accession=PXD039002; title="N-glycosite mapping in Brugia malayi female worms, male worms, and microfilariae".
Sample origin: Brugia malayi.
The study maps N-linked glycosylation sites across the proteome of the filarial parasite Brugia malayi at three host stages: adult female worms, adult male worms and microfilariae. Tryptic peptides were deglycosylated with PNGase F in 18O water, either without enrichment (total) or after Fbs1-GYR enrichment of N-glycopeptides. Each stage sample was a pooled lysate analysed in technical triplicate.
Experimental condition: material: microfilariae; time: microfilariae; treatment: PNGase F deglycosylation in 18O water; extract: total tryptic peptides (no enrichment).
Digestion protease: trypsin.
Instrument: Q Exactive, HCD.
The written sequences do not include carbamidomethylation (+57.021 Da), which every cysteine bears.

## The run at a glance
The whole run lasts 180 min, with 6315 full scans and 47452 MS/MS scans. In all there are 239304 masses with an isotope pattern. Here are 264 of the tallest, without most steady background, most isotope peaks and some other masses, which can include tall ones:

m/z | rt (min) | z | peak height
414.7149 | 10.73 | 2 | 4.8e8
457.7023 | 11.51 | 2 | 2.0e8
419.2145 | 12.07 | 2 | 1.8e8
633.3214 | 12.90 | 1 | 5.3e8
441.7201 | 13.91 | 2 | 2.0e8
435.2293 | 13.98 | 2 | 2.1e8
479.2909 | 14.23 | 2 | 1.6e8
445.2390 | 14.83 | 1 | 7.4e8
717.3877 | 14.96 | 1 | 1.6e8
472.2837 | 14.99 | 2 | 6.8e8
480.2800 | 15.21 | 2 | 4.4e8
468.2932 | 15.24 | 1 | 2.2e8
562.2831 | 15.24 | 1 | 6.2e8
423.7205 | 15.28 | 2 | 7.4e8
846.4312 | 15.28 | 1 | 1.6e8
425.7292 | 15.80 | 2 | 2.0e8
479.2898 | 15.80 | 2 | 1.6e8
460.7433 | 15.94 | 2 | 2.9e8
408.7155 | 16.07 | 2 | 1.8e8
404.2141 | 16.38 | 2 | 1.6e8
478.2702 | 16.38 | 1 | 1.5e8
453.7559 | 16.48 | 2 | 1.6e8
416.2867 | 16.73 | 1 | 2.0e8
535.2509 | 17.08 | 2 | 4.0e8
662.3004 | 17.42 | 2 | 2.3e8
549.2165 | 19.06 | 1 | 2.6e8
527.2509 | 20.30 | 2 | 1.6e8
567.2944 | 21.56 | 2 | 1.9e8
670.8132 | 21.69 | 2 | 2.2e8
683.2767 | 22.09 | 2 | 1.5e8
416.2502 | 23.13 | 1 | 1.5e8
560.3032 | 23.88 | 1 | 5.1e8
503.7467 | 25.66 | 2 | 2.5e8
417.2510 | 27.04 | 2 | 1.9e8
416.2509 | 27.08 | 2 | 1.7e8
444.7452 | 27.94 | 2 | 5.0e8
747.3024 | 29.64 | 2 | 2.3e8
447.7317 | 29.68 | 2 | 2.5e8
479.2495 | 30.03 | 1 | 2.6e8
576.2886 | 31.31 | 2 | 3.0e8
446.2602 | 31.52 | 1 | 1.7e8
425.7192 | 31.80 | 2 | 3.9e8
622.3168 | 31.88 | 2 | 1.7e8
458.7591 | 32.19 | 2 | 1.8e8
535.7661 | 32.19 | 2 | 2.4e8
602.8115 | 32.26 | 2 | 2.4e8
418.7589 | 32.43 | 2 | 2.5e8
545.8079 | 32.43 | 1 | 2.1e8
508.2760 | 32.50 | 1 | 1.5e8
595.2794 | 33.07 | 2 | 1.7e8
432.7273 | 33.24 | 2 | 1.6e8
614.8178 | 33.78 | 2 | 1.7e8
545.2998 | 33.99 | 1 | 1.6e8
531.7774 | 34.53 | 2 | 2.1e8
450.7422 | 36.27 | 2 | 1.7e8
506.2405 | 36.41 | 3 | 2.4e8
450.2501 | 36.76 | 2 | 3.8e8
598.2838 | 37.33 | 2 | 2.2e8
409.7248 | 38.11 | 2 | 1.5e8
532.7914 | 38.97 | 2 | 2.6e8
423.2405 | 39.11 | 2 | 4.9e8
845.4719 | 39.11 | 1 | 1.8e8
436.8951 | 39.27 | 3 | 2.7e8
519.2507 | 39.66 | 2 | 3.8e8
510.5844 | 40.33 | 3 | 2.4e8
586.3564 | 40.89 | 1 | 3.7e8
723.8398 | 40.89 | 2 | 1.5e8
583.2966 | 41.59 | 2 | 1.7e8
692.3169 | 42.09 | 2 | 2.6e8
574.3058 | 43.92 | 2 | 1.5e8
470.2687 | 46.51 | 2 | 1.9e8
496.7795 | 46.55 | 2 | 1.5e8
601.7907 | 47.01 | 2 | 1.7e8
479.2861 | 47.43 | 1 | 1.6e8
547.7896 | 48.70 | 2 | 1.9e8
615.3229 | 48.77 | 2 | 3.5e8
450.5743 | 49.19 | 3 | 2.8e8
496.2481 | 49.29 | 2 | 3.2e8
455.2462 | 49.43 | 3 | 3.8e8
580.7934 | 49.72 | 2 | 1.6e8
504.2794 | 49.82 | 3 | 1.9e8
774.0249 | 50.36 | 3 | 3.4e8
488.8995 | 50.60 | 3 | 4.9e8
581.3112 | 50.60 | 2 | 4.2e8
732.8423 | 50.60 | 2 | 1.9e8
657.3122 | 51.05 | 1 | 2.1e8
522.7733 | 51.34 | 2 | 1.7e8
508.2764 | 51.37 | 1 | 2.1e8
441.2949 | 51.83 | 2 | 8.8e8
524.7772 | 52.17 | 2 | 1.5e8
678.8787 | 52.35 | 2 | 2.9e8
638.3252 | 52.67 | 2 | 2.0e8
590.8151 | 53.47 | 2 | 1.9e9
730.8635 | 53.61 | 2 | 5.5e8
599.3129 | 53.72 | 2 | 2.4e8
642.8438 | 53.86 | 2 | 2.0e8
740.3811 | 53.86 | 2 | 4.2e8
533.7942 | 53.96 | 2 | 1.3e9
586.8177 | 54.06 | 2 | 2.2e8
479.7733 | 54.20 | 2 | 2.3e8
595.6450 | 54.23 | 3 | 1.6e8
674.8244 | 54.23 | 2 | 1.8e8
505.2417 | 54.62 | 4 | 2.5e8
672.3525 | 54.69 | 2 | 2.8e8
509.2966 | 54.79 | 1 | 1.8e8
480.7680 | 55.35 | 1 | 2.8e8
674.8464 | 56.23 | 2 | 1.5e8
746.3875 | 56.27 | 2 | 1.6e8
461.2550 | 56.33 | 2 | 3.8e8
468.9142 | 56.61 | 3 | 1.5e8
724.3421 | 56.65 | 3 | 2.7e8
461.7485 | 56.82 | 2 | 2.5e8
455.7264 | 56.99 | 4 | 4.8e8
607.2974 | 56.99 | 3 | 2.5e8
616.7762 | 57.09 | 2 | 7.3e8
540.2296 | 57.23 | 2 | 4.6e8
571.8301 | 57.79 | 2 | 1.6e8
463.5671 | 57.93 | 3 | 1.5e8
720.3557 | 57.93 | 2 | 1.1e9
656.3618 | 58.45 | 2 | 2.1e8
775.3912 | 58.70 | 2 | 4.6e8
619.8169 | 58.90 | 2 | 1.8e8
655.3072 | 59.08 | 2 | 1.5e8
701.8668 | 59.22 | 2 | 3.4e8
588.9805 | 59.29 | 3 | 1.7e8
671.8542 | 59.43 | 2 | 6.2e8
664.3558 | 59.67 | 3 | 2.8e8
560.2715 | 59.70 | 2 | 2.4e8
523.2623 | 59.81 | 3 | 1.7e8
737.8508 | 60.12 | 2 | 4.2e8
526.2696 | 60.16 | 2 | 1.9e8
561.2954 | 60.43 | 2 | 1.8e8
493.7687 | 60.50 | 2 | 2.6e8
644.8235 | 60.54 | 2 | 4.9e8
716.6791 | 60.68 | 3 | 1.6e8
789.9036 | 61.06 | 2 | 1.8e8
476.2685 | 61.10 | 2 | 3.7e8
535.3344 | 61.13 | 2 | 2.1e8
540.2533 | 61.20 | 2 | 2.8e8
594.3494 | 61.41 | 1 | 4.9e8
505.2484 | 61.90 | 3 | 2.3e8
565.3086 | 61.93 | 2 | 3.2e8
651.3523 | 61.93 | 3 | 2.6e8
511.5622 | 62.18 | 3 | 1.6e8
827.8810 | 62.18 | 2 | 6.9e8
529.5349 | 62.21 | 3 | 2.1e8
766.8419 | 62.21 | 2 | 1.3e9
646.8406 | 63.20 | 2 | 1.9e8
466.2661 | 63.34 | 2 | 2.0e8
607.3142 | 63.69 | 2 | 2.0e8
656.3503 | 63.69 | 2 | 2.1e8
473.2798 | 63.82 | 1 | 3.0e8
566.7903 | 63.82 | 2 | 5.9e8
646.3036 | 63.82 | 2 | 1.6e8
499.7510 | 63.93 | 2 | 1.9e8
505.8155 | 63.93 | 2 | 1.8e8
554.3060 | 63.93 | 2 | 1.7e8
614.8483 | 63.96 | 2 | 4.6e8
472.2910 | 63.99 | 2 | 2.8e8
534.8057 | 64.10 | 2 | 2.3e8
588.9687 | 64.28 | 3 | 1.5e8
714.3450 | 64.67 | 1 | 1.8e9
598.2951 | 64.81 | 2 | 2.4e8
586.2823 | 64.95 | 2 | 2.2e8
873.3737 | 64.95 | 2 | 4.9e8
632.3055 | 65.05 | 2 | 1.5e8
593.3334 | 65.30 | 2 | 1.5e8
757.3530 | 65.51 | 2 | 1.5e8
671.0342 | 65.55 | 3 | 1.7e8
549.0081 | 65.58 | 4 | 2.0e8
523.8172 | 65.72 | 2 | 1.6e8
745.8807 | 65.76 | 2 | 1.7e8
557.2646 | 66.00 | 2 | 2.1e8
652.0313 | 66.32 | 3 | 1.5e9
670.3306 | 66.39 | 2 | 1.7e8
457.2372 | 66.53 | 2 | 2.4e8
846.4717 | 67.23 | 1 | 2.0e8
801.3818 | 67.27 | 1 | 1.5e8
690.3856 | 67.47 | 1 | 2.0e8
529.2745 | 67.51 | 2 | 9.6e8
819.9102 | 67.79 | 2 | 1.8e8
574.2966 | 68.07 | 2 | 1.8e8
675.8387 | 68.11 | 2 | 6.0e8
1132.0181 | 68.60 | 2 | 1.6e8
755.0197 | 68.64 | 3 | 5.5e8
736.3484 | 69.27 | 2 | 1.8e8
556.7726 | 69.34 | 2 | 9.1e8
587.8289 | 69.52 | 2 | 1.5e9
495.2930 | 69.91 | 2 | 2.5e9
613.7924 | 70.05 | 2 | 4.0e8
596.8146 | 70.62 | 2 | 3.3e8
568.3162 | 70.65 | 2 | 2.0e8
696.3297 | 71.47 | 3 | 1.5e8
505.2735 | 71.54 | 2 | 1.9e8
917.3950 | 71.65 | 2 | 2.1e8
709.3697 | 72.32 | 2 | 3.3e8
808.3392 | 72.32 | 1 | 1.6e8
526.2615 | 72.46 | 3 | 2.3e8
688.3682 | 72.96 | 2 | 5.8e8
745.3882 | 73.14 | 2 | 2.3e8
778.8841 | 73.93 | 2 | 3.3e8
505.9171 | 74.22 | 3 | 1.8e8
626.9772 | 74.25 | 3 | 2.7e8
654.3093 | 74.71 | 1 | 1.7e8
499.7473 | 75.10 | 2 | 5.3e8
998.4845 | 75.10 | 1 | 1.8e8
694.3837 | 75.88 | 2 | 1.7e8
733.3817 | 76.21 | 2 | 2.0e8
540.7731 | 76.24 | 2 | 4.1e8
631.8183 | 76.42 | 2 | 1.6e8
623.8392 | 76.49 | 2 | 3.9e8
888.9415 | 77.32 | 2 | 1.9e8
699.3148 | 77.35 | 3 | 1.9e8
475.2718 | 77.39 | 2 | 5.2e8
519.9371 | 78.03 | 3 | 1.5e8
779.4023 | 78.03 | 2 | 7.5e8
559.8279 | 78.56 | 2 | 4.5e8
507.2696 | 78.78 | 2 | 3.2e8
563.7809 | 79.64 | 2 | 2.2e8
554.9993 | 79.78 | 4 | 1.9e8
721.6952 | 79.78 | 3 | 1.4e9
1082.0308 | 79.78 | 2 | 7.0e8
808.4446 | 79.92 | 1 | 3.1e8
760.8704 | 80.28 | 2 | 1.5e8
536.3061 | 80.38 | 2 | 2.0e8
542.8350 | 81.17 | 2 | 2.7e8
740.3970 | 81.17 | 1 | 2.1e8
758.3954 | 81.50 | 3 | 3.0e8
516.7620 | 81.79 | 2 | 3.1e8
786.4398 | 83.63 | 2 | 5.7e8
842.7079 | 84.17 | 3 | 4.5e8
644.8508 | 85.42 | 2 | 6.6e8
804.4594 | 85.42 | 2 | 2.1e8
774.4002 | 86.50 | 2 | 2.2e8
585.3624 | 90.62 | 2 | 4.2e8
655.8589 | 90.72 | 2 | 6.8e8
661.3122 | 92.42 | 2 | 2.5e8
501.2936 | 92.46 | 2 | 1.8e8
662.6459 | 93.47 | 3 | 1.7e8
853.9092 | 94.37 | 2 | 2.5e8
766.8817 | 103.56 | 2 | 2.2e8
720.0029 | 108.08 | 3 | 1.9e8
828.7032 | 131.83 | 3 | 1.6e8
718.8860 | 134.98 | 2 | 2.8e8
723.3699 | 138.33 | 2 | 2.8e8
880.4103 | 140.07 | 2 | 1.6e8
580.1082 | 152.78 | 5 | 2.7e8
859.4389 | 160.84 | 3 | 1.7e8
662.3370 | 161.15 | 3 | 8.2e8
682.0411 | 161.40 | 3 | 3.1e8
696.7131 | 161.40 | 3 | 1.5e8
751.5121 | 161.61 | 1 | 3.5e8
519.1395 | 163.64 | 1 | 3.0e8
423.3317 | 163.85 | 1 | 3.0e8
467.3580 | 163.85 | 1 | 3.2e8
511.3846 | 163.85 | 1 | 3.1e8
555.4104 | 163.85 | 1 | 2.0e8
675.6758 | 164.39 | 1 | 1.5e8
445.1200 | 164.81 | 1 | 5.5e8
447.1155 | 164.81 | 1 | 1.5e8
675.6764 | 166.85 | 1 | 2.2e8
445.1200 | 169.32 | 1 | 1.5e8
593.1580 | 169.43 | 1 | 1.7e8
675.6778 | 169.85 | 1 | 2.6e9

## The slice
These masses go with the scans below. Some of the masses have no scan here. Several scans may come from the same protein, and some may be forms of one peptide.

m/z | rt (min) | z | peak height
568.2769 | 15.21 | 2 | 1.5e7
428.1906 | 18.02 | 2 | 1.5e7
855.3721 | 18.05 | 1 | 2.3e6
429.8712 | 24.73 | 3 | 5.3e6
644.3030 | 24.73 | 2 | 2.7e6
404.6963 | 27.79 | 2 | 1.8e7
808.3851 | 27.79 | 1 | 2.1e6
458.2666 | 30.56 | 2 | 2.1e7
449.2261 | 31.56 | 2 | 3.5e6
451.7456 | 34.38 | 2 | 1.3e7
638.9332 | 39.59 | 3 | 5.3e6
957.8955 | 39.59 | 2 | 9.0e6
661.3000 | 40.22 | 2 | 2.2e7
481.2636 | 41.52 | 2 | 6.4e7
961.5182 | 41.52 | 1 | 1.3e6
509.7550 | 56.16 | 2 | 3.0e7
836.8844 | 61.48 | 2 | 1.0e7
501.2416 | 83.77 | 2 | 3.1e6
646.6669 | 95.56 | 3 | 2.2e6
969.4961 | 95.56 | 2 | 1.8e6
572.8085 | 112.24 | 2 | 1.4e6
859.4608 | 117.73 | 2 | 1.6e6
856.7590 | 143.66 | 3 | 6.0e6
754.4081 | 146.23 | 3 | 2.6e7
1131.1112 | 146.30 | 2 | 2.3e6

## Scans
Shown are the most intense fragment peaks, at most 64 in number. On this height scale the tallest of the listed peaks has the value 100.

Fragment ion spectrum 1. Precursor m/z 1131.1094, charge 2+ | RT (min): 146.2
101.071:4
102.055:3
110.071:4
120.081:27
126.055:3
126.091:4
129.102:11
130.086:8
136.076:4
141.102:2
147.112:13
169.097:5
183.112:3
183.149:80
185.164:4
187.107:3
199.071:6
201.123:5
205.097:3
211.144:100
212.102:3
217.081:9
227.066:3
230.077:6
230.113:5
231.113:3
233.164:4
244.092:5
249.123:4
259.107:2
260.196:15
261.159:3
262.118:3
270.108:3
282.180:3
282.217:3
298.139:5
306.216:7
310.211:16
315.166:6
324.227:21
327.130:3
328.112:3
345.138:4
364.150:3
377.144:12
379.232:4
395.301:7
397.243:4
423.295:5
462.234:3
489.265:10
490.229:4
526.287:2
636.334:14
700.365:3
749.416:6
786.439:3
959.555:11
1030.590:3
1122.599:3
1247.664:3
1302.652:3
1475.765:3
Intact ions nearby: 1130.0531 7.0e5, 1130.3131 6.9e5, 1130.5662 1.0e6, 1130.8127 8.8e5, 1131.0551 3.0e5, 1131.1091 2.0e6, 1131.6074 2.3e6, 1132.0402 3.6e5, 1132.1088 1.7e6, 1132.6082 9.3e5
Interpretation: LPLVSEFTQDTAPIIFGGDIK
Estimated confidence: 99%
Other possibilities: none in contention
From: Protein disulfide-isomerase (pdi, A0A1S0S010)
Assigned peaks: {"imm(Q)": 101.071, "imm(E)": 102.055, "imm(F)": 120.081, "y1-H2O": 129.102, "y1-NH3": 130.086, "int. AP-CO": 141.102, "y1": 147.112, "int. AP": 169.097, "a2": 183.149, "int. VS": 187.107, "int. SE-H2O": 199.071, "int. FG": 205.097, "b2": 211.144, "int. TQ-H2O": 212.102, "int. SE": 217.081, "int. GGD": 230.077, "int. TQ": 230.113, "int. FT-H2O": 231.113, "int. IF-CO": 233.164, "int. QD": 244.092, "int. FT": 249.123, "y2": 260.196, "int. IF": 261.159, "int. FGG": 262.118, "int. API": 282.180, "b3-H2O": 306.216, "int. PLV": 310.211, "b3": 324.227, "int. TQD-H2O": 327.130, "int. TQD": 345.138, "int. SEF": 364.150, "int. FGGD": 377.144, "a4": 395.301, "int. PLVS": 397.243, "b4": 423.295, "y5": 489.265, "int. PLVSE": 526.287, "y6": 636.334, "y7": 749.416, "b7": 786.439, "y9": 959.555, "y10": 1030.590, "p-NH3++": 1122.599, "b12": 1302.652, "y14": 1475.765}

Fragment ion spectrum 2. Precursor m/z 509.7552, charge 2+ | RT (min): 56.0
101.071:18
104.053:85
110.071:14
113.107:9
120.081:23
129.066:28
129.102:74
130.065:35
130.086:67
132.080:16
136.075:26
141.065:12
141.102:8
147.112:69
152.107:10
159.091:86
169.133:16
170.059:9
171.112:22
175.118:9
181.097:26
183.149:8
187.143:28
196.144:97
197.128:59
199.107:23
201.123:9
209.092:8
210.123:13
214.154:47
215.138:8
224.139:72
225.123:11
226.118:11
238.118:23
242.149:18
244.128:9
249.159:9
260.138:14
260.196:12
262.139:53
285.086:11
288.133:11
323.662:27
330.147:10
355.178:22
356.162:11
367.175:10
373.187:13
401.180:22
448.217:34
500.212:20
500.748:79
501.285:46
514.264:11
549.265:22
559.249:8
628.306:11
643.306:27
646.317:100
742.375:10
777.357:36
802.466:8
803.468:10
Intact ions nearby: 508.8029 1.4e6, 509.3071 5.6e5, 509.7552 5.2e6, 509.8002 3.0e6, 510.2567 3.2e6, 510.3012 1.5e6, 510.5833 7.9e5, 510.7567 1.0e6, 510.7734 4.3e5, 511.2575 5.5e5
Interpretation: QLMPTWDK
Estimated confidence: 99%
Other possibilities: none in contention
From: Protein disulfide-isomerase (pdi, A0A1S0S010)
Assigned peaks: {"a1": 101.071, "imm(M)": 104.053, "y1-H2O": 129.102, "y1-NH3": 130.086, "y1": 147.112, "imm(W)": 159.091, "int. PT-CO": 171.112, "int. PT-H2O": 181.097, "int. PT": 199.107, "a2": 214.154, "b2-H2O": 224.139, "b2-NH3": 225.123, "b2": 242.149, "y2-H2O": 244.128, "int. TW-CO": 260.138, "y2": 262.139, "int. TW": 288.133, "y5++": 323.662, "int. MPT": 330.147, "b3-H2O": 355.178, "b3-NH3": 356.162, "b3": 373.187, "y3": 448.217, "int. PTWD": 500.212, "p-H2O++": 500.748, "y4": 549.265, "y5-H2O": 628.306, "y5": 646.317, "y6": 777.357}

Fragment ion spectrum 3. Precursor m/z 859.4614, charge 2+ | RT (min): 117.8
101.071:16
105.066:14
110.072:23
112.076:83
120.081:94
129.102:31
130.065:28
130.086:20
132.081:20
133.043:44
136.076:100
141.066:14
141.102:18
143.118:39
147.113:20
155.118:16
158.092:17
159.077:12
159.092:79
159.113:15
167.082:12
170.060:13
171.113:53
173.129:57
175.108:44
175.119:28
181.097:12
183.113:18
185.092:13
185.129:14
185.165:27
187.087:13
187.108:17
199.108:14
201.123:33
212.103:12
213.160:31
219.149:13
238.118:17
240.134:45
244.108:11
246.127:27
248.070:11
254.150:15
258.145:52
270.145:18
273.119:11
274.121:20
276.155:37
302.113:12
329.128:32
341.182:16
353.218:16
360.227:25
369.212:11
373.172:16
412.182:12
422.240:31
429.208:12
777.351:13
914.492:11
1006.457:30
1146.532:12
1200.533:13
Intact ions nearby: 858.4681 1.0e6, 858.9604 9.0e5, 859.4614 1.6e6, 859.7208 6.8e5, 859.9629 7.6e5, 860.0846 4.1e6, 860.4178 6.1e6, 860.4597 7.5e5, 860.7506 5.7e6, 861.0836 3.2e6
Interpretation: unidentified

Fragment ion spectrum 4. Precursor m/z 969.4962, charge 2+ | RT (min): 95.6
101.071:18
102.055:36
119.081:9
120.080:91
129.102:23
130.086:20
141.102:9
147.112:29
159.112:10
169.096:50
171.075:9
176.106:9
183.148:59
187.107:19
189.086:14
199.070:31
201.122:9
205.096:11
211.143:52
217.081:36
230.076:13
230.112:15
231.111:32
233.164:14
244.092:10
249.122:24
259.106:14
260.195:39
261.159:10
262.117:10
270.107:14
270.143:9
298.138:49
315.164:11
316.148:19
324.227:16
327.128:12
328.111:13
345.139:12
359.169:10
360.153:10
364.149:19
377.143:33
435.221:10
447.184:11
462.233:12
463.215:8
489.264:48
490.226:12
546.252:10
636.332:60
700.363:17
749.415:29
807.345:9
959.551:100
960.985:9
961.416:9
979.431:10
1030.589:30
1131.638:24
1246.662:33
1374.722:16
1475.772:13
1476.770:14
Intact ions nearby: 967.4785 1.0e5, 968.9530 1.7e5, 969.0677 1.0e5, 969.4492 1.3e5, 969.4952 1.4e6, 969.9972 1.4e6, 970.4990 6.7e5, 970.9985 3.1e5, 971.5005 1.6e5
Relative to scan 1, the neutral mass is about 323.23 Da lighter. Recurring here: scan 1's y1, y2, y5, y6, y7, y9, y10 and y14. Shifted by that mass: that scan's b7 to 463.215 (b4 here), b12 to 979.431 (b9 here).
Interpretation: VSEFTQDTAPIIFGGDIK
Estimated confidence: 99%
Other possibilities: none in contention
From: Protein disulfide-isomerase (pdi, A0A1S0S010)
Assigned peaks: {"imm(Q)": 101.071, "imm(E)": 102.055, "imm(F)": 120.080, "y1-H2O": 129.102, "y1-NH3": 130.086, "y1": 147.112, "a2": 159.112, "b2-H2O": 169.096, "int. PI-CO": 183.148, "b2": 187.107, "int. SE-CO": 189.086, "int. SE-H2O": 199.070, "int. FG": 205.096, "int. PI": 211.143, "int. SE": 217.081, "int. GGD": 230.076, "int. TQ": 230.112, "int. FT-H2O": 231.111, "int. IF-CO": 233.164, "int. QD": 244.092, "int. FT": 249.122, "y2": 260.195, "int. IF": 261.159, "int. FGG": 262.117, "int. TAP": 270.143, "b3-H2O": 298.138, "b3": 316.148, "int. PII": 324.227, "int. TQD-H2O": 327.128, "int. TQD": 345.139, "int. SEF": 364.149, "int. FGGD": 377.143, "a4": 435.221, "b4": 463.215, "y5": 489.264, "b5-H2O": 546.252, "y6": 636.332, "y7": 749.415, "b7": 807.345, "y9": 959.551, "p-NH3++": 960.985, "b9-H2O": 961.416, "b9": 979.431, "y10": 1030.589, "y11": 1131.638, "y12": 1246.662, "y13": 1374.722, "y14": 1475.772, "y14 iso1": 1476.770}

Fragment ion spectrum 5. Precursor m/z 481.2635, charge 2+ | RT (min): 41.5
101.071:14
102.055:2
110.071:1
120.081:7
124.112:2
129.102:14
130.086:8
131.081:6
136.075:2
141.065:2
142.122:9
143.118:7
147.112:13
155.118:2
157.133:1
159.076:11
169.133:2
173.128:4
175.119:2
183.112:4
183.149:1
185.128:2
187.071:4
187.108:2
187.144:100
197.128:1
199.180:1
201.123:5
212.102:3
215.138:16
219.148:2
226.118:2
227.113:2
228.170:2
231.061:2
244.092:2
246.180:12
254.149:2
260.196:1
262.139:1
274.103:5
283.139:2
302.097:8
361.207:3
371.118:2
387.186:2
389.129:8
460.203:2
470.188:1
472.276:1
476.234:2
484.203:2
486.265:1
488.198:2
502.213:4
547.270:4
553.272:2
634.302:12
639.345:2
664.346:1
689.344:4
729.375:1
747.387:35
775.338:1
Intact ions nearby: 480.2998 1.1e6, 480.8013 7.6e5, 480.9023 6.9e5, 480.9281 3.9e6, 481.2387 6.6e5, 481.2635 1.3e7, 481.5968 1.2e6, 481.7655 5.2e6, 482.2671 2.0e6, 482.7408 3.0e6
Interpretation: TILSADDVK
Estimated confidence: 99%
Other possibilities: none in contention
From: Protein disulfide-isomerase (pdi, A0A1S0S010)
Assigned peaks: {"y1-H2O": 129.102, "y1-NH3": 130.086, "int. SA-CO": 131.081, "int. SA-H2O": 141.065, "y1": 147.112, "int. SA": 159.076, "int. LS-CO": 173.128, "int. LS-H2O": 183.112, "int. AD": 187.071, "a2": 187.144, "b2-H2O": 197.128, "int. LS": 201.123, "b2": 215.138, "y2-H2O": 228.170, "int. DD": 231.061, "y2": 246.180, "int. SAD": 274.103, "int. ADD": 302.097, "y3": 361.207, "int. LSAD": 387.186, "int. SADD": 389.129, "y4": 476.234, "y5": 547.270, "y6": 634.302, "y7-H2O": 729.375, "y7": 747.387}

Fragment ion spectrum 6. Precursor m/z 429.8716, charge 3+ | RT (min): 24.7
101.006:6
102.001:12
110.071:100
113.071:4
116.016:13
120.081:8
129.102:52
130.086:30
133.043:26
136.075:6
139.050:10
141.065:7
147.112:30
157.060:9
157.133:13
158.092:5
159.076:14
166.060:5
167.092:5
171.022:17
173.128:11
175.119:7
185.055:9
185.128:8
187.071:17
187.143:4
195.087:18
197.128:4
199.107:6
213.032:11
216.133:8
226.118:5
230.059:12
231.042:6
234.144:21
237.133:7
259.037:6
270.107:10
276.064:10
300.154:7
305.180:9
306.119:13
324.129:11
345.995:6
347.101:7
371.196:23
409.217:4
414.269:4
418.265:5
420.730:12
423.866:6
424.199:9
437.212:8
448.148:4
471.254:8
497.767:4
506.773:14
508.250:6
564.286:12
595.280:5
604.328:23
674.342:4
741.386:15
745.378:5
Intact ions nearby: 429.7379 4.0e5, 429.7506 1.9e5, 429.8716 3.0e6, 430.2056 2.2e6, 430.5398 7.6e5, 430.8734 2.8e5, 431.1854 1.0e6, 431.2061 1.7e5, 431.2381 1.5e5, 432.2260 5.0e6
Interpretation: CDATVHGELASK
Estimated confidence: 99%
Other possibilities: none in contention
From: Protein disulfide-isomerase (pdi, A0A1S0S010)
Assigned peaks: {"imm(H)": 110.071, "y1-H2O": 129.102, "y1-NH3": 130.086, "a1": 133.043, "int. AS-H2O": 141.065, "y1": 147.112, "int. LA-CO": 157.133, "int. AS": 159.076, "int. HG-CO": 167.092, "int. LA": 185.128, "int. DA": 187.071, "int. HG": 195.087, "y2-H2O": 216.133, "y2": 234.144, "int. VH": 237.133, "b2": 276.064, "int. GEL": 300.154, "y3": 305.180, "int. HGE-H2O": 306.119, "int. HGE": 324.129, "b3": 347.101, "y7++": 371.196, "int. ATVH": 409.217, "y4": 418.265, "y8++": 420.730, "p-H2O+++": 423.866, "p-NH3+++": 424.199, "int. HGEL": 437.212, "b4": 448.148, "y9++": 471.254, "y10-H2O++": 497.767, "y10++": 506.773, "y11++": 564.286, "y6": 604.328, "y7": 741.386}

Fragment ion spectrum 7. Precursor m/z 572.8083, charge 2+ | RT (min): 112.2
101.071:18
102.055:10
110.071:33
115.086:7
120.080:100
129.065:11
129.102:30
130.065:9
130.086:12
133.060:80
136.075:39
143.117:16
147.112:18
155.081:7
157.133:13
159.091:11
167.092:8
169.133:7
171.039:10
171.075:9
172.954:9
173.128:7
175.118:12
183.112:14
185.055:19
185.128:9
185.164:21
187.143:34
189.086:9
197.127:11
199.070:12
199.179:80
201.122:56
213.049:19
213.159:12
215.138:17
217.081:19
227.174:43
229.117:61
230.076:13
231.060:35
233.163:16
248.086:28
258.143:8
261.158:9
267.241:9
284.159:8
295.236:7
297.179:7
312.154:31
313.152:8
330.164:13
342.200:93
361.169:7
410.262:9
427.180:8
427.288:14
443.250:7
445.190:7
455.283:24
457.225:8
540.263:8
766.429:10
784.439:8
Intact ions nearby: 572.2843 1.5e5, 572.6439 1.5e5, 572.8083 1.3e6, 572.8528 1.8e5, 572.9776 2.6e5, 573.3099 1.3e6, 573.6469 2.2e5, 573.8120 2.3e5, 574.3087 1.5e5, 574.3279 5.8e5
Interpretation: IIDLLDTLDN
Estimated confidence: 99%
Other possibilities: none in contention
From: BMA-WAPL-1 (bma-wapl-1, A0A0H5SBG6)
Assigned peaks: {"y1": 133.060, "a2": 199.179, "b2": 227.174, "y2-H2O": 230.076, "y2-NH3": 231.060, "y2": 248.086, "int. LDT-H2O": 312.154, "int. LDT": 330.164, "b3": 342.200, "y3": 361.169, "a4": 427.288, "int. LLDT": 443.250, "y4-NH3": 445.190, "b4": 455.283, "int. DLLD": 457.225, "b7-H2O": 766.429, "b7": 784.439}

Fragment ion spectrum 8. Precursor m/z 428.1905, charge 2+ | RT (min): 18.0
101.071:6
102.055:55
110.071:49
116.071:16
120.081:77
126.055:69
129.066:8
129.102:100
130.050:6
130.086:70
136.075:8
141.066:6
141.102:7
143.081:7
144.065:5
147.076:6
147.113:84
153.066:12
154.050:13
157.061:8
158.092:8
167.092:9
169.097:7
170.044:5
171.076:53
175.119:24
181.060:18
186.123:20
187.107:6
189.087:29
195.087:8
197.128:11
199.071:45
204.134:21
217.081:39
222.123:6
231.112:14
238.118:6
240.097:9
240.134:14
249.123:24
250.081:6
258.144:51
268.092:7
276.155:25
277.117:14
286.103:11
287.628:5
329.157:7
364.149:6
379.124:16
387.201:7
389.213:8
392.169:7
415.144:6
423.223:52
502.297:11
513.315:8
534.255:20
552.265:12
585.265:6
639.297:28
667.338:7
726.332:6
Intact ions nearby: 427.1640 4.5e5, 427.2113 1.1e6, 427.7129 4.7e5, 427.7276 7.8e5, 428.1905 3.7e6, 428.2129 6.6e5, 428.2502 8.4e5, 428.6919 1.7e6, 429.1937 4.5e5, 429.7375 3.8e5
Interpretation: ESSEFEK
Estimated confidence: 99%
Other possibilities: none in contention
From: Protein disulfide-isomerase (pdi, A0A1S0S010)
Assigned peaks: {"a1": 102.055, "imm(F)": 120.081, "y1-H2O": 129.102, "y1-NH3": 130.086, "y1": 147.113, "a2": 189.087, "b2-H2O": 199.071, "b2": 217.081, "int. EF-CO": 249.123, "y2-H2O": 258.144, "y2": 276.155, "int. EF": 277.117, "b3-H2O": 286.103, "int. SEF": 364.149, "b4-H2O": 415.144, "y3": 423.223, "y4-H2O": 534.255, "y4": 552.265, "y5": 639.297, "y6": 726.332}

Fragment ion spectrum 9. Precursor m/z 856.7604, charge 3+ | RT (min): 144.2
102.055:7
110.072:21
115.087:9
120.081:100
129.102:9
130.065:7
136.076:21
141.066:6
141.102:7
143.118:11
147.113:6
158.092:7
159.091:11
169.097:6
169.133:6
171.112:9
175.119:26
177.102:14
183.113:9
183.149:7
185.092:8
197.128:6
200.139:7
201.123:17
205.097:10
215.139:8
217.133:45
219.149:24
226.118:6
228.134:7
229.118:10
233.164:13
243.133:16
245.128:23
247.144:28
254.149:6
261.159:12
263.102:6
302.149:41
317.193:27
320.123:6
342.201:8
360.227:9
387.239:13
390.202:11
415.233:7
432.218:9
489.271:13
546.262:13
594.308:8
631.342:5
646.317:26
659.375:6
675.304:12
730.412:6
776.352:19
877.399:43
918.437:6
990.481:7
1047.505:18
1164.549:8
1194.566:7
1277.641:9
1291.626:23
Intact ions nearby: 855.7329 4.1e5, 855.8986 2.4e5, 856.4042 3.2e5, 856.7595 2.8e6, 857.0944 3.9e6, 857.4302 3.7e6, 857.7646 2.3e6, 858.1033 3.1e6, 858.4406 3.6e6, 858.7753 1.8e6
Interpretation: VFLEVAAGFDDIPFGITTENDAAR
Estimated confidence: 99%
Other possibilities: none in contention
From: Protein disulfide-isomerase (pdi, A0A1S0S010)
Assigned peaks: {"imm(E)": 102.055, "imm(F)": 120.081, "int. VA-CO": 143.118, "y1-NH3": 158.092, "int. VA": 171.112, "y1": 175.119, "int. GF-CO": 177.102, "int. IT-H2O": 197.128, "int. EV-CO": 201.123, "int. GF": 205.097, "int. IT": 215.139, "int. PF-CO": 217.133, "a2": 219.149, "int. EV": 229.118, "int. FL-CO": 233.164, "int. LE": 243.133, "int. PF": 245.128, "b2": 247.144, "int. FL": 261.159, "int. FD": 263.102, "int. PFG": 302.149, "y3": 317.193, "int. GFD": 320.123, "int. LEV": 342.201, "b3": 360.227, "int. FLE": 390.202, "int. IPFG": 415.233, "y4": 432.218, "b4": 489.271, "y5": 546.262, "y12++": 646.317, "b6": 659.375, "y6": 675.304, "b7": 730.412, "y7": 776.352, "y8": 877.399, "y9": 990.481, "y10": 1047.505, "b11": 1164.549, "y11": 1194.566, "b12": 1277.641, "y12": 1291.626}

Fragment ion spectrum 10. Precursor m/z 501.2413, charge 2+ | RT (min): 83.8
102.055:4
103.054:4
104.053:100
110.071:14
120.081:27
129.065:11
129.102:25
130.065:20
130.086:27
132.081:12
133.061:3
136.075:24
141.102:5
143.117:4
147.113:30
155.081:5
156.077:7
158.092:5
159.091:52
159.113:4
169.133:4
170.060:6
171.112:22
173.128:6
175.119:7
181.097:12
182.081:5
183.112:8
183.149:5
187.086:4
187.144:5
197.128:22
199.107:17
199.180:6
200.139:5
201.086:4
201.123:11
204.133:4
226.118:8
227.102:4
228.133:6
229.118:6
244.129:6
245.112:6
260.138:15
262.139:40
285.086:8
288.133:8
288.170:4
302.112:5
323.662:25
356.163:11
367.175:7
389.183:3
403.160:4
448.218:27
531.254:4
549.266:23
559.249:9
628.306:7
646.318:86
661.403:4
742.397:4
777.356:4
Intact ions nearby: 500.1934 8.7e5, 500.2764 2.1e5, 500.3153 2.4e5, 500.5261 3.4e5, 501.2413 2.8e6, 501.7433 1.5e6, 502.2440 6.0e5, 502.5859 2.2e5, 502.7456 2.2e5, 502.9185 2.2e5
Relative to scan 2, this peptide measures about 17.03 Da lighter. Recurring here: that scan's y1, y2, y3, y4, y5, y5++ and y6. Shifted by that mass: scan 2's b3 to 356.163.
Interpretation: [-17.0265]-QLMPTWDK
Estimated confidence: 99%
Other possibilities: none in contention
From: Protein disulfide-isomerase (pdi, A0A1S0S010)
Assigned peaks: {"imm(M)": 104.053, "y1-H2O": 129.102, "y1-NH3": 130.086, "y1": 147.113, "imm(W)": 159.091, "int. PT-CO": 171.112, "int. PT-H2O": 181.097, "a2": 197.128, "int. PT": 199.107, "y2-H2O": 244.129, "y2-NH3": 245.112, "int. TW-CO": 260.138, "y2": 262.139, "int. TW": 288.133, "int. WD": 302.112, "y5++": 323.662, "b3": 356.163, "y6++": 389.183, "int. TWD": 403.160, "y3": 448.218, "y4-H2O": 531.254, "y4": 549.266, "y5-H2O": 628.306, "y5": 646.318, "y6": 777.356}

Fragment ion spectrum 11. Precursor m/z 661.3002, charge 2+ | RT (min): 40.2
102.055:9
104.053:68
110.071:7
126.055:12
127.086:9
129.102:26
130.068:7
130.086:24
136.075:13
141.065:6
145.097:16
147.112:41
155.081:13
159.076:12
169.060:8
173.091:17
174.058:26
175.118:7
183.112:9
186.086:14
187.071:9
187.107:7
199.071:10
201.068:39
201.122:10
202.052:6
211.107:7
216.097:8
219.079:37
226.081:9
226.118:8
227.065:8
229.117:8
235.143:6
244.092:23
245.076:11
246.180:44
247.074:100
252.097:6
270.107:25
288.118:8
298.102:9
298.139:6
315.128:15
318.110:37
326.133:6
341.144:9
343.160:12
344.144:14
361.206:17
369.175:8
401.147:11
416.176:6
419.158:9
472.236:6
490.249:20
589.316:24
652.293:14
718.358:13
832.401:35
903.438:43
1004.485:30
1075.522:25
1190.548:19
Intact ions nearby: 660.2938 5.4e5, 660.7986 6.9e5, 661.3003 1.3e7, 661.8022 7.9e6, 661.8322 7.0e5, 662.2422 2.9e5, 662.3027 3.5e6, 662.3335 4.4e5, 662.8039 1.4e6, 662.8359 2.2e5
Interpretation: MDATANEVEDVK
Estimated confidence: 99%
Other possibilities: none in contention
From: Protein disulfide-isomerase (pdi, A0A1S0S010)
Assigned peaks: {"imm(E)": 102.055, "imm(M)": 104.053, "y1-H2O": 129.102, "y1-NH3": 130.086, "int. AT-CO": 145.097, "y1": 147.112, "int. AT-H2O": 155.081, "int. DA-CO": 159.076, "int. AT": 173.091, "int. AN": 186.086, "int. DA": 187.071, "int. EV-CO": 201.122, "int. EV-H2O": 211.107, "int. NE-CO": 216.097, "a2": 219.079, "int. NE-H2O": 226.081, "int. ED-H2O": 227.065, "int. EV": 229.117, "int. NE": 244.092, "int. ED": 245.076, "y2": 246.180, "b2": 247.074, "int. DAT-H2O": 270.107, "int. DAT": 288.118, "int. ANE": 315.128, "b3": 318.110, "int. VED-H2O": 326.133, "int. NEV": 343.160, "int. VED": 344.144, "y3": 361.206, "b4-H2O": 401.147, "int. TANE": 416.176, "b4": 419.158, "y4-H2O": 472.236, "y4": 490.249, "y5": 589.316, "p-H2O++": 652.293, "y6": 718.358, "y7": 832.401, "y8": 903.438, "y9": 1004.485, "y10": 1075.522, "y11": 1190.548}

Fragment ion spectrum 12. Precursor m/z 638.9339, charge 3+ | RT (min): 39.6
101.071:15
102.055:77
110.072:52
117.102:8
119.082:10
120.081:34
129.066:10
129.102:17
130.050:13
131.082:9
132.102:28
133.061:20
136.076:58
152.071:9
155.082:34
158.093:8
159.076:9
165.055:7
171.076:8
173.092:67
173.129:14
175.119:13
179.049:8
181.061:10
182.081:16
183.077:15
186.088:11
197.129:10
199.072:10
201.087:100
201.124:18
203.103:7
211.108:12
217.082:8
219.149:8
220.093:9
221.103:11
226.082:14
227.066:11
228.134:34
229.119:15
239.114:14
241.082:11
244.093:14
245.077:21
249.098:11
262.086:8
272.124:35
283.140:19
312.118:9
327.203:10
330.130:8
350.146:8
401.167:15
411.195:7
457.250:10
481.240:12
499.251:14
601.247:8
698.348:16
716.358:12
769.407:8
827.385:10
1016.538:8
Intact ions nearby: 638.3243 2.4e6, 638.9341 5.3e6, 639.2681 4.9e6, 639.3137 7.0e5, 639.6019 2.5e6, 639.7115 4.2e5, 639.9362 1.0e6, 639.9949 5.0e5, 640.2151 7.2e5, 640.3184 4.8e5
Interpretation: AEAEAENEDEEAQHTEL
Estimated confidence: 99%
Other possibilities: none in contention
From: Protein disulfide-isomerase (pdi, A0A1S0S010)
Assigned peaks: {"imm(Q)": 101.071, "imm(E)": 102.055, "imm(H)": 110.072, "y1": 132.102, "a2": 173.092, "b2-H2O": 183.077, "b2": 201.087, "b3": 272.124, "int. EAE-H2O": 312.118, "int. EAE": 330.130, "b4": 401.167, "y4-H2O": 481.240, "y4": 499.251, "b6": 601.247, "y6": 698.348, "y7": 827.385}

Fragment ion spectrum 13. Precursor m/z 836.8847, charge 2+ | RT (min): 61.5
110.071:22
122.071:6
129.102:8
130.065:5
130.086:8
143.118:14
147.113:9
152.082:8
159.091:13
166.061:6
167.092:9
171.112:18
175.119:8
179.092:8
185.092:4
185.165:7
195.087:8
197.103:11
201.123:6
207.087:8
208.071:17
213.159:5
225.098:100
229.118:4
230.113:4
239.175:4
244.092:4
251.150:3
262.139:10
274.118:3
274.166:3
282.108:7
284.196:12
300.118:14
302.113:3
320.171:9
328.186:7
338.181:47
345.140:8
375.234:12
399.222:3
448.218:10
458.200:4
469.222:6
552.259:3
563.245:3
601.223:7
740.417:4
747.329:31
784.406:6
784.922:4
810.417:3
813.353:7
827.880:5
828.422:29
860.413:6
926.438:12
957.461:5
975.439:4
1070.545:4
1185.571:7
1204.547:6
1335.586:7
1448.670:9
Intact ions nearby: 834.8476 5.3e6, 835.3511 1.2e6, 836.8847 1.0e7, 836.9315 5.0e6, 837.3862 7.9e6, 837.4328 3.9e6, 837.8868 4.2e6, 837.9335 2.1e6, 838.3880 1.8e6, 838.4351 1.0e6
Interpretation: SHLMTQDIPSDWDK
Estimated confidence: 99%
Other possibilities: none in contention
From: Protein disulfide-isomerase (pdi, A0A1S0S010)
Assigned peaks: {"imm(H)": 110.071, "y1-H2O": 129.102, "y1-NH3": 130.086, "y1": 147.113, "imm(W)": 159.091, "int. PS": 185.092, "a2": 197.103, "int. DI-CO": 201.123, "b2-H2O": 207.087, "b2": 225.098, "int. DI": 229.118, "int. TQ": 230.113, "int. QD": 244.092, "int. HL": 251.150, "y2": 262.139, "int. DW-CO": 274.118, "int. PSD-H2O": 282.108, "int. PSD": 300.118, "int. DW": 302.113, "b3-H2O": 320.171, "b3": 338.181, "int. TQD": 345.140, "y3": 448.218, "b4": 469.222, "y4": 563.245, "int. PSDWD": 601.223, "y6": 747.329, "b7": 813.353, "p-H2O++": 827.880, "y7": 860.413, "b8": 926.438, "y8": 975.439, "y10": 1204.547, "y11": 1335.586, "y12": 1448.670}

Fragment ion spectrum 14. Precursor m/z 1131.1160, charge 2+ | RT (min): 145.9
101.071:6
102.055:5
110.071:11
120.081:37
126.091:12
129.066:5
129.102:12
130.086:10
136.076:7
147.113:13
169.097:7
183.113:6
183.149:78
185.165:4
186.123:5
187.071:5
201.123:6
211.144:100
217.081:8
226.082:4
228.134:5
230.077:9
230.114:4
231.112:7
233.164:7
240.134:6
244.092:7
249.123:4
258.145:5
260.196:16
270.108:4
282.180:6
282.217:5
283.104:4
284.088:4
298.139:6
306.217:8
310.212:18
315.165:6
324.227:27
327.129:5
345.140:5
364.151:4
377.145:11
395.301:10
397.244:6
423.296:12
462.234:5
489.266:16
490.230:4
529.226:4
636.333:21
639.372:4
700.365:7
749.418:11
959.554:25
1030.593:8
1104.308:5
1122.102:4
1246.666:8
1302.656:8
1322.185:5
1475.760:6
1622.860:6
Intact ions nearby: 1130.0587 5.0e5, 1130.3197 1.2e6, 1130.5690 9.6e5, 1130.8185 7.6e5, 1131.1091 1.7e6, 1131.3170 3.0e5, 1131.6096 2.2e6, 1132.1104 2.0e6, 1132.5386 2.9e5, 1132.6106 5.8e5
Same precursor as scan 1 and at about the same time. Recurring here: that scan's y1, y2, y5, y6, y7, y9, y10 and y14.
Interpretation: LPLVSEFTQDTAPIIFGGDIK
Estimated confidence: 90%
Other possibilities: none in contention
From: Protein disulfide-isomerase (pdi, A0A1S0S010)
Assigned peaks: {"imm(Q)": 101.071, "imm(E)": 102.055, "imm(F)": 120.081, "y1-H2O": 129.102, "y1-NH3": 130.086, "y1": 147.113, "int. AP": 169.097, "a2": 183.149, "b2": 211.144, "int. SE": 217.081, "int. GGD": 230.077, "int. TQ": 230.114, "int. FT-H2O": 231.112, "int. QD": 244.092, "int. FT": 249.123, "y2": 260.196, "int. API": 282.180, "b3-H2O": 306.217, "int. PLV": 310.212, "b3": 324.227, "int. TQD-H2O": 327.129, "int. TQD": 345.140, "int. SEF": 364.151, "int. FGGD": 377.145, "a4": 395.301, "int. PLVS": 397.244, "b4": 423.296, "y5": 489.266, "y6": 636.333, "b6": 639.372, "y7": 749.418, "y9": 959.554, "y10": 1030.593, "p-H2O++": 1122.102, "y12": 1246.666, "b12": 1302.656, "y14": 1475.760}

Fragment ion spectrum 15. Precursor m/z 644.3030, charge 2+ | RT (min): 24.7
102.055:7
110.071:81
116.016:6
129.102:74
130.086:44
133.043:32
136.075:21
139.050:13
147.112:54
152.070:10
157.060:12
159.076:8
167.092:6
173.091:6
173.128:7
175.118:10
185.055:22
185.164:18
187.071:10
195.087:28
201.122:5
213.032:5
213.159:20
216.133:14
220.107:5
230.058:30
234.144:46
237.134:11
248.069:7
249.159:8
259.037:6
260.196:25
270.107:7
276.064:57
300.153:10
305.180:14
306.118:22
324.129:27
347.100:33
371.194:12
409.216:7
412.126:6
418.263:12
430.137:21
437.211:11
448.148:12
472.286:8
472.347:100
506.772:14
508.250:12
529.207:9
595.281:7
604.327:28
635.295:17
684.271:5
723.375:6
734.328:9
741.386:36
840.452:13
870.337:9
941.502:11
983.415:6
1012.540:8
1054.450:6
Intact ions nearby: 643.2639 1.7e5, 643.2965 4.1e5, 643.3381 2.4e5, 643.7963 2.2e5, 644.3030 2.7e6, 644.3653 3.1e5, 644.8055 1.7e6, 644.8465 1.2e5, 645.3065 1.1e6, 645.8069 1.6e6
The same neutral mass as scan 6, at another charge and at about the same time. The peaks in common include scan 6's y1, y2, y3, y4, y6, y7, y7++ and y10++.
Interpretation: CDATVHGELASK
Estimated confidence: 99%
Other possibilities: none in contention
From: Protein disulfide-isomerase (pdi, A0A1S0S010)
Assigned peaks: {"imm(E)": 102.055, "imm(H)": 110.071, "y1-H2O": 129.102, "y1-NH3": 130.086, "a1": 133.043, "y1": 147.112, "int. AS": 159.076, "int. HG-CO": 167.092, "int. AT": 173.091, "int. TV-CO": 173.128, "int. DA": 187.071, "int. HG": 195.087, "int. TV": 201.122, "y2-H2O": 216.133, "y2": 234.144, "int. VH": 237.134, "a2": 248.069, "b2": 276.064, "int. GEL": 300.153, "y3": 305.180, "int. HGE-H2O": 306.118, "int. HGE": 324.129, "b3": 347.100, "y7++": 371.194, "int. ATVH": 409.216, "y4": 418.263, "b4-H2O": 430.137, "int. HGEL": 437.211, "b4": 448.148, "y10++": 506.772, "b5-H2O": 529.207, "y6": 604.327, "p-H2O++": 635.295, "b6": 684.271, "y7-H2O": 723.375, "y7": 741.386, "y8": 840.452, "b8": 870.337, "y9": 941.502, "b9": 983.415, "y10": 1012.540, "b10": 1054.450}

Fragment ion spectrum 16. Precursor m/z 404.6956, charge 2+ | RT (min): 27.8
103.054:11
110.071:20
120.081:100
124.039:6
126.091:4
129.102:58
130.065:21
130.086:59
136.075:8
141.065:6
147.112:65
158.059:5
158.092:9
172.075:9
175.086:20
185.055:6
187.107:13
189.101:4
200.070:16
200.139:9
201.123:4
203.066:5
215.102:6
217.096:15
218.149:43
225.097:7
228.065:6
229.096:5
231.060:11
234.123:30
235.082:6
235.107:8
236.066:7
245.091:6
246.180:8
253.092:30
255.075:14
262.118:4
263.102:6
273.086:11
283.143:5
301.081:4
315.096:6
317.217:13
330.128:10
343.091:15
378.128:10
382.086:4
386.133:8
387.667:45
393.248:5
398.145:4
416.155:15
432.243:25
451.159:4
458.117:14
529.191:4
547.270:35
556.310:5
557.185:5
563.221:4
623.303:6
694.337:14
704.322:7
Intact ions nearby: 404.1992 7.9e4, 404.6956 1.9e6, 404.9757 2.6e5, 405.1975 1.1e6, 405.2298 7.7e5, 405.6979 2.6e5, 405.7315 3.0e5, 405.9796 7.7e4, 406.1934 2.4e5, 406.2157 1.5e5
Interpretation: NFDDVAK
Estimated confidence: 95%
Other possibilities: none in contention
From: Protein disulfide-isomerase (pdi, A0A1S0S010)
Assigned peaks: {"imm(F)": 120.081, "y1-H2O": 129.102, "y1-NH3": 130.086, "y1": 147.112, "int. DV-CO": 187.107, "y2-H2O": 200.139, "y2-NH3": 201.123, "int. DD-CO": 203.066, "int. DV": 215.102, "y2": 218.149, "int. DD": 231.060, "a2": 234.123, "int. FD-CO": 235.107, "b2-NH3": 245.091, "b2": 262.118, "int. FD": 263.102, "y3": 317.217, "int. DDV": 330.128, "int. FDD": 378.128, "y4": 432.243, "y5": 547.270, "y6": 694.337}

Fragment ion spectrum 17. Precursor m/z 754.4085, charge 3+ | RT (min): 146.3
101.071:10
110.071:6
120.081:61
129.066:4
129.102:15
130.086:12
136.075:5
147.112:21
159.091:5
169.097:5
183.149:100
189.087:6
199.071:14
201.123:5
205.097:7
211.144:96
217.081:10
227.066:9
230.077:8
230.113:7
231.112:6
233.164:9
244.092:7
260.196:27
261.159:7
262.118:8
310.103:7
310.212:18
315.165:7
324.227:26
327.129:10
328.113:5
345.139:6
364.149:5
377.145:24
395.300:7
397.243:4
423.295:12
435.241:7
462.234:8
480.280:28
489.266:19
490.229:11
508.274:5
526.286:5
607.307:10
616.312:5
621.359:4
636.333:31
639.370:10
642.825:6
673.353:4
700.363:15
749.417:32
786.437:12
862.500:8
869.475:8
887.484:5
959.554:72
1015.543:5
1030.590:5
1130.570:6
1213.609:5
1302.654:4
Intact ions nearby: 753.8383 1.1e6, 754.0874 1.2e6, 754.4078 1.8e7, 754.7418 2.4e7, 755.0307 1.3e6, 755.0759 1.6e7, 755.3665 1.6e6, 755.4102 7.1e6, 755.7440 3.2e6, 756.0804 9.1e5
Same neutral mass as scan 1, in a different charge state and at about the same time. Shared peaks include scan 1's b12, y1, y2, y5, y6, y7, y9 and y10.
Interpretation: LPLVSEFTQDTAPIIFGGDIK
Estimated confidence: 95%
Other possibilities: none in contention
From: Protein disulfide-isomerase (pdi, A0A1S0S010)
Assigned peaks: {"imm(Q)": 101.071, "imm(F)": 120.081, "y1-H2O": 129.102, "y1-NH3": 130.086, "y1": 147.112, "int. AP": 169.097, "a2": 183.149, "int. SE-CO": 189.087, "int. SE-H2O": 199.071, "int. FG": 205.097, "b2": 211.144, "int. SE": 217.081, "int. GGD": 230.077, "int. TQ": 230.113, "int. IF-CO": 233.164, "int. QD": 244.092, "y2": 260.196, "int. IF": 261.159, "int. FGG": 262.118, "int. PLV": 310.212, "b3": 324.227, "int. TQD-H2O": 327.129, "int. TQD": 345.139, "int. SEF": 364.149, "int. FGGD": 377.145, "a4": 395.300, "int. PLVS": 397.243, "b4": 423.295, "y9++": 480.280, "y5": 489.266, "int. PLVSE": 526.286, "b6-H2O": 621.359, "y6": 636.333, "b6": 639.370, "int. PLVSEF": 673.353, "y7": 749.417, "b7": 786.437, "y8": 862.500, "b8-H2O": 869.475, "b8": 887.484, "y9": 959.554, "b9": 1015.543, "y10": 1030.590, "b10": 1130.570, "b11-H2O": 1213.609, "b12": 1302.654}

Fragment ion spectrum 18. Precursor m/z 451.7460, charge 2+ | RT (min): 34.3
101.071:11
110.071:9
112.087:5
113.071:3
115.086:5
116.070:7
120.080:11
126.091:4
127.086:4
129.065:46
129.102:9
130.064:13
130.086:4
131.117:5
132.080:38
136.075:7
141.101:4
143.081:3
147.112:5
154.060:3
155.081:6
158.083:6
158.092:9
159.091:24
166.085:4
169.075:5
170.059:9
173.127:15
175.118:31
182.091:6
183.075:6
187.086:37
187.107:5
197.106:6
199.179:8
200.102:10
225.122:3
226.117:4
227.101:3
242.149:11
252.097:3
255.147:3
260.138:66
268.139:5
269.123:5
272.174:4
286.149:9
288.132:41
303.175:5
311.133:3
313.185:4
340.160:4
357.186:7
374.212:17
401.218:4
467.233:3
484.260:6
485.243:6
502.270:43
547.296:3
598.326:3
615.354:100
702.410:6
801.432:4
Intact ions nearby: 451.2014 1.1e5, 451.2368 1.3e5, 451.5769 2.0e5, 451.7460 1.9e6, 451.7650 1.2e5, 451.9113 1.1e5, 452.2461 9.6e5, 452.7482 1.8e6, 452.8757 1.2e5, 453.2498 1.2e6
Interpretation: TWIQAQR
Estimated confidence: 99%
Other possibilities: none in contention
From: Protein disulfide-isomerase (pdi, A0A1S0S010)
Assigned peaks: {"imm(Q)": 101.071, "imm(R-NH3)": 112.087, "y1-NH3": 158.092, "imm(W)": 159.091, "y1": 175.118, "int. QA": 200.102, "int. IQ": 242.149, "a2": 260.138, "y2-NH3": 286.149, "b2": 288.132, "y2": 303.175, "int. IQA": 313.185, "y3-NH3": 357.186, "y3": 374.212, "b3": 401.218, "y4-H2O": 484.260, "y4-NH3": 485.243, "y4": 502.270, "y5-NH3": 598.326, "y5": 615.354, "y6": 801.432}

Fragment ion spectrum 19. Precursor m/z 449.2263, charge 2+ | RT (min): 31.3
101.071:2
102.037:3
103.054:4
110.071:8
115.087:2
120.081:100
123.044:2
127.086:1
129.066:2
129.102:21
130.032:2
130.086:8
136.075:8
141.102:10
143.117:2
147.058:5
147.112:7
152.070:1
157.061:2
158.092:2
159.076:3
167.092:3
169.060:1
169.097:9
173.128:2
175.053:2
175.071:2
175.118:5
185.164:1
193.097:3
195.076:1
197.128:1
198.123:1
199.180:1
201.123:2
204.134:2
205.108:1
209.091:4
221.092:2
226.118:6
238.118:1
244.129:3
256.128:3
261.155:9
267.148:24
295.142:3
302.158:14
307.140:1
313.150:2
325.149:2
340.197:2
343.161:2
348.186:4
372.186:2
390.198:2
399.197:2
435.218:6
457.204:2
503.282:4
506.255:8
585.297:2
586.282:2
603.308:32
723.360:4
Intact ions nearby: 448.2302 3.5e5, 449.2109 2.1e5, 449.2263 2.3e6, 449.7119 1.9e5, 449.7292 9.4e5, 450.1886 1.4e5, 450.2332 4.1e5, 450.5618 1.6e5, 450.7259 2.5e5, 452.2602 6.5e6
Interpretation: FFPASSNK
Estimated confidence: 99%
Other possibilities: none in contention
From: Protein disulfide-isomerase (pdi, A0A1S0S010)
Assigned peaks: {"imm(F)": 120.081, "y1-H2O": 129.102, "y1-NH3": 130.086, "int. PA-CO": 141.102, "y1": 147.112, "int. SS-H2O": 157.061, "int. AS": 159.076, "int. PA": 169.097, "int. SS": 175.071, "int. PAS-H2O": 238.118, "y2-NH3": 244.129, "int. PAS": 256.128, "y2": 261.155, "a2": 267.148, "b2": 295.142, "y6++": 302.158, "int. PASS": 343.161, "y3": 348.186, "y4": 435.218, "int. PASSN": 457.204, "y5": 506.255, "y6-H2O": 585.297, "y6-NH3": 586.282, "y6": 603.308}

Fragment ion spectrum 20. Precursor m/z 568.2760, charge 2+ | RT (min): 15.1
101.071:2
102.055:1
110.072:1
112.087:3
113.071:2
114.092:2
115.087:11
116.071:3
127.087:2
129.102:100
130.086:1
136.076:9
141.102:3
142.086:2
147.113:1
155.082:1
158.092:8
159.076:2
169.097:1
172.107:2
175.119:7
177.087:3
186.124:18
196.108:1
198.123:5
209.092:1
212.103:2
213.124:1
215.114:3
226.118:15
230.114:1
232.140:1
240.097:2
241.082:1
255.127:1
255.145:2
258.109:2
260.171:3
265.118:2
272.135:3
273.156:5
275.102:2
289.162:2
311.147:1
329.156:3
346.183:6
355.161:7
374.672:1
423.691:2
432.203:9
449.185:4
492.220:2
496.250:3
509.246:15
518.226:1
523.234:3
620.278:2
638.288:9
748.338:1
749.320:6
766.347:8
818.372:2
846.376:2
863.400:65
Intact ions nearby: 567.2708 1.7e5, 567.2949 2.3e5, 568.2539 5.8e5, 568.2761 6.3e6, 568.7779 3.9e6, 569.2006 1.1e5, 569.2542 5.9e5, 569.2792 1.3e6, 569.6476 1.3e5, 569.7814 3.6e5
Interpretation: SGKPQEYGGGR
Estimated confidence: 99%
Other possibilities: none in contention
From: Protein disulfide-isomerase (pdi, A0A1S0S010)
Assigned peaks: {"imm(Q)": 101.071, "imm(E)": 102.055, "imm(R-NH3)": 112.087, "imm(Y)": 136.076, "y1-NH3": 158.092, "y1": 175.119, "int. GK": 186.124, "int. PQ-CO": 198.123, "y2-NH3": 215.114, "int. PQ": 226.118, "int. QE-CO": 230.114, "y2": 232.140, "int. QE-H2O": 240.097, "y5++": 255.127, "b3-H2O": 255.145, "int. QE": 258.109, "y3-NH3": 272.135, "b3": 273.156, "y3": 289.162, "y4-NH3": 329.156, "y4": 346.183, "int. PQE": 355.161, "y7-H2O++": 374.672, "y8-NH3++": 423.691, "y8++": 432.203, "y5-NH3": 492.220, "y9++": 496.250, "y5": 509.246, "int. PQEY": 518.226, "y6-H2O": 620.278, "y6": 638.288, "y7-H2O": 748.338, "y7-NH3": 749.320, "y7": 766.347, "y8-NH3": 846.376, "y8": 863.400}

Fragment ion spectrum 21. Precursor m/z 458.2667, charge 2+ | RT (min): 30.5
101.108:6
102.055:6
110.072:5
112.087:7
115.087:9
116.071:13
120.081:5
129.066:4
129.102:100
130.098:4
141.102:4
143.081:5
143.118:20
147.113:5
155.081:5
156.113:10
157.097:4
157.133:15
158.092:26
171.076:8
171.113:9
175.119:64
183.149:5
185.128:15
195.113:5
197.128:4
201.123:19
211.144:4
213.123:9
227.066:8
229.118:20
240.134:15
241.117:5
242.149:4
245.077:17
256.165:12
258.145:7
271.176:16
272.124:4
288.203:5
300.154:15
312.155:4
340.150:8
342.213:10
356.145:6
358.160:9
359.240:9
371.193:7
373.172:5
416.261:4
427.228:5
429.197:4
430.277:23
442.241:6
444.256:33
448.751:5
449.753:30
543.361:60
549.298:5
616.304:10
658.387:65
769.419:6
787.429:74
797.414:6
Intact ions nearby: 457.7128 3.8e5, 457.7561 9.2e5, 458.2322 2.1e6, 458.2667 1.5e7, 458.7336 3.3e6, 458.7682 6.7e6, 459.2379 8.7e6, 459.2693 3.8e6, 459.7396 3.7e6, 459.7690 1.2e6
Interpretation: KEDLAALR
Estimated confidence: 99%
Other possibilities: none in contention
From: Protein disulfide-isomerase (pdi, A0A1S0S010)
Assigned peaks: {"a1": 101.108, "imm(E)": 102.055, "imm(R-NH3)": 112.087, "int. AA-CO": 115.087, "int. AA": 143.081, "int. LA-CO": 157.133, "y1-NH3": 158.092, "y1": 175.119, "int. LA": 185.128, "int. DL-CO": 201.123, "int. ED-H2O": 227.066, "int. DL": 229.118, "b2-H2O": 240.134, "b2-NH3": 241.117, "int. ED": 245.077, "int. LAA": 256.165, "b2": 258.145, "y2-NH3": 271.176, "y2": 288.203, "int. DLA": 300.154, "int. EDL-H2O": 340.150, "y3-NH3": 342.213, "b3-NH3": 356.145, "int. EDL": 358.160, "y3": 359.240, "int. DLAA": 371.193, "b3": 373.172, "int. EDLA": 429.197, "y4": 430.277, "p-NH3++": 449.753, "y5": 543.361, "y6": 658.387, "y7-H2O": 769.419, "y7": 787.429}

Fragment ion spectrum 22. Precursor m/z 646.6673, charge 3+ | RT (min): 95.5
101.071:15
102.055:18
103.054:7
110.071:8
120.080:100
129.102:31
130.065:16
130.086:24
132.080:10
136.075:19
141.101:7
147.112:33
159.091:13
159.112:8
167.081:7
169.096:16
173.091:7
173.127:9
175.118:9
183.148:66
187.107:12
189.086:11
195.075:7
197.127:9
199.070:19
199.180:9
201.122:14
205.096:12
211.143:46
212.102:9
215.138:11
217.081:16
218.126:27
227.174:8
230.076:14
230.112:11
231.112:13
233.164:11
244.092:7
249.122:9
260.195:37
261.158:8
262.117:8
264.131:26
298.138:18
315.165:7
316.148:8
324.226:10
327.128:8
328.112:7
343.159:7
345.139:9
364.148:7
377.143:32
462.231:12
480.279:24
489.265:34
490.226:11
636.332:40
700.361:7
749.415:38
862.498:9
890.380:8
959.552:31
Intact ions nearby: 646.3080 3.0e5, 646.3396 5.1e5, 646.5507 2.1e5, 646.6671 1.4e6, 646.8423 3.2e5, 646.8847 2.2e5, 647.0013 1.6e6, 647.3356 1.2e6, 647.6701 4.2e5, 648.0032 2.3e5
Same neutral mass as scan 4, at another charge and at about the same time. The peaks in common include scan 4's b2, b3, y1, y2, y5, y6, y7 and y9.
Interpretation: VSEFTQDTAPIIFGGDIK
Estimated confidence: 99%
Other possibilities: none in contention
From: Protein disulfide-isomerase (pdi, A0A1S0S010)
Assigned peaks: {"imm(Q)": 101.071, "imm(E)": 102.055, "imm(F)": 120.080, "y1-H2O": 129.102, "y1-NH3": 130.086, "y1": 147.112, "a2": 159.112, "b2-H2O": 169.096, "b2": 187.107, "int. GGD": 230.076, "y2": 260.195, "int. FGG": 262.117, "b3-H2O": 298.138, "b3": 316.148, "int. PII": 324.226, "int. TQD-H2O": 327.128, "int. GGDI": 343.159, "int. TQD": 345.139, "int. SEF": 364.148, "int. FGGD": 377.143, "y9++": 480.279, "y5": 489.265, "y6": 636.332, "y7": 749.415, "y8": 862.498, "b8-H2O": 890.380, "y9": 959.552}

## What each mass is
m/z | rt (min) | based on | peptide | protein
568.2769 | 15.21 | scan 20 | SGKPQEYGGGR | pdi
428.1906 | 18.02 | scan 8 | ESSEFEK | pdi
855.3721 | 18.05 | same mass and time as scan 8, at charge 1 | ESSEFEK | pdi
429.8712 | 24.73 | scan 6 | CDATVHGELASK | pdi
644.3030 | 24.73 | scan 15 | CDATVHGELASK | pdi
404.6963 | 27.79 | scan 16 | NFDDVAK | pdi
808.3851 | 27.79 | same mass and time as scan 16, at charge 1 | NFDDVAK | pdi
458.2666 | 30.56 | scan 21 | KEDLAALR | pdi
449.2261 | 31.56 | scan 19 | FFPASSNK | pdi
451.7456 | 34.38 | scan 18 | TWIQAQR | pdi
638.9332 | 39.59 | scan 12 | AEAEAENEDEEAQHTEL | pdi
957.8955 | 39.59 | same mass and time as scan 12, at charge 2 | AEAEAENEDEEAQHTEL | pdi
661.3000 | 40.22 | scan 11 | MDATANEVEDVK | pdi
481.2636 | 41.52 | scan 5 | TILSADDVK | pdi
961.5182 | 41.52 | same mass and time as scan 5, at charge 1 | TILSADDVK | pdi
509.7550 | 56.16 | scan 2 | QLMPTWDK | pdi
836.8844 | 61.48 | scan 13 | SHLMTQDIPSDWDK | pdi
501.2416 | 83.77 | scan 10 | [-17.0265]-QLMPTWDK | pdi
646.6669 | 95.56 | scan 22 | VSEFTQDTAPIIFGGDIK | pdi
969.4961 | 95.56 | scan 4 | VSEFTQDTAPIIFGGDIK | pdi
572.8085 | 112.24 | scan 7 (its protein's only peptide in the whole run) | IIDLLDTLDN | bma-wapl-1 (rests on one peptide)
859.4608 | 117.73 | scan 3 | no label | -
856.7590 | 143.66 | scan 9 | VFLEVAAGFDDIPFGITTENDAAR | pdi
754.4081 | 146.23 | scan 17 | LPLVSEFTQDTAPIIFGGDIK | pdi
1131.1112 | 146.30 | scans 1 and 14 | LPLVSEFTQDTAPIIFGGDIK | pdi

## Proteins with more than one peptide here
- Scans 1, 2, 4, 5, 6, 8, 9, 10, 11, 12, 13, 14, 15, 16, 17, 18, 19, 20, 21 and 22: 15 peptides of Protein disulfide-isomerase (pdi, A0A1S0S010). These scans cover residues 87-98, 112-122, 141-149, 173-196, 229-256, 266-272, 311-318, 355-368, 378-384, 404-411, 427-438, 447-454 and 487-503 of its 503 residues.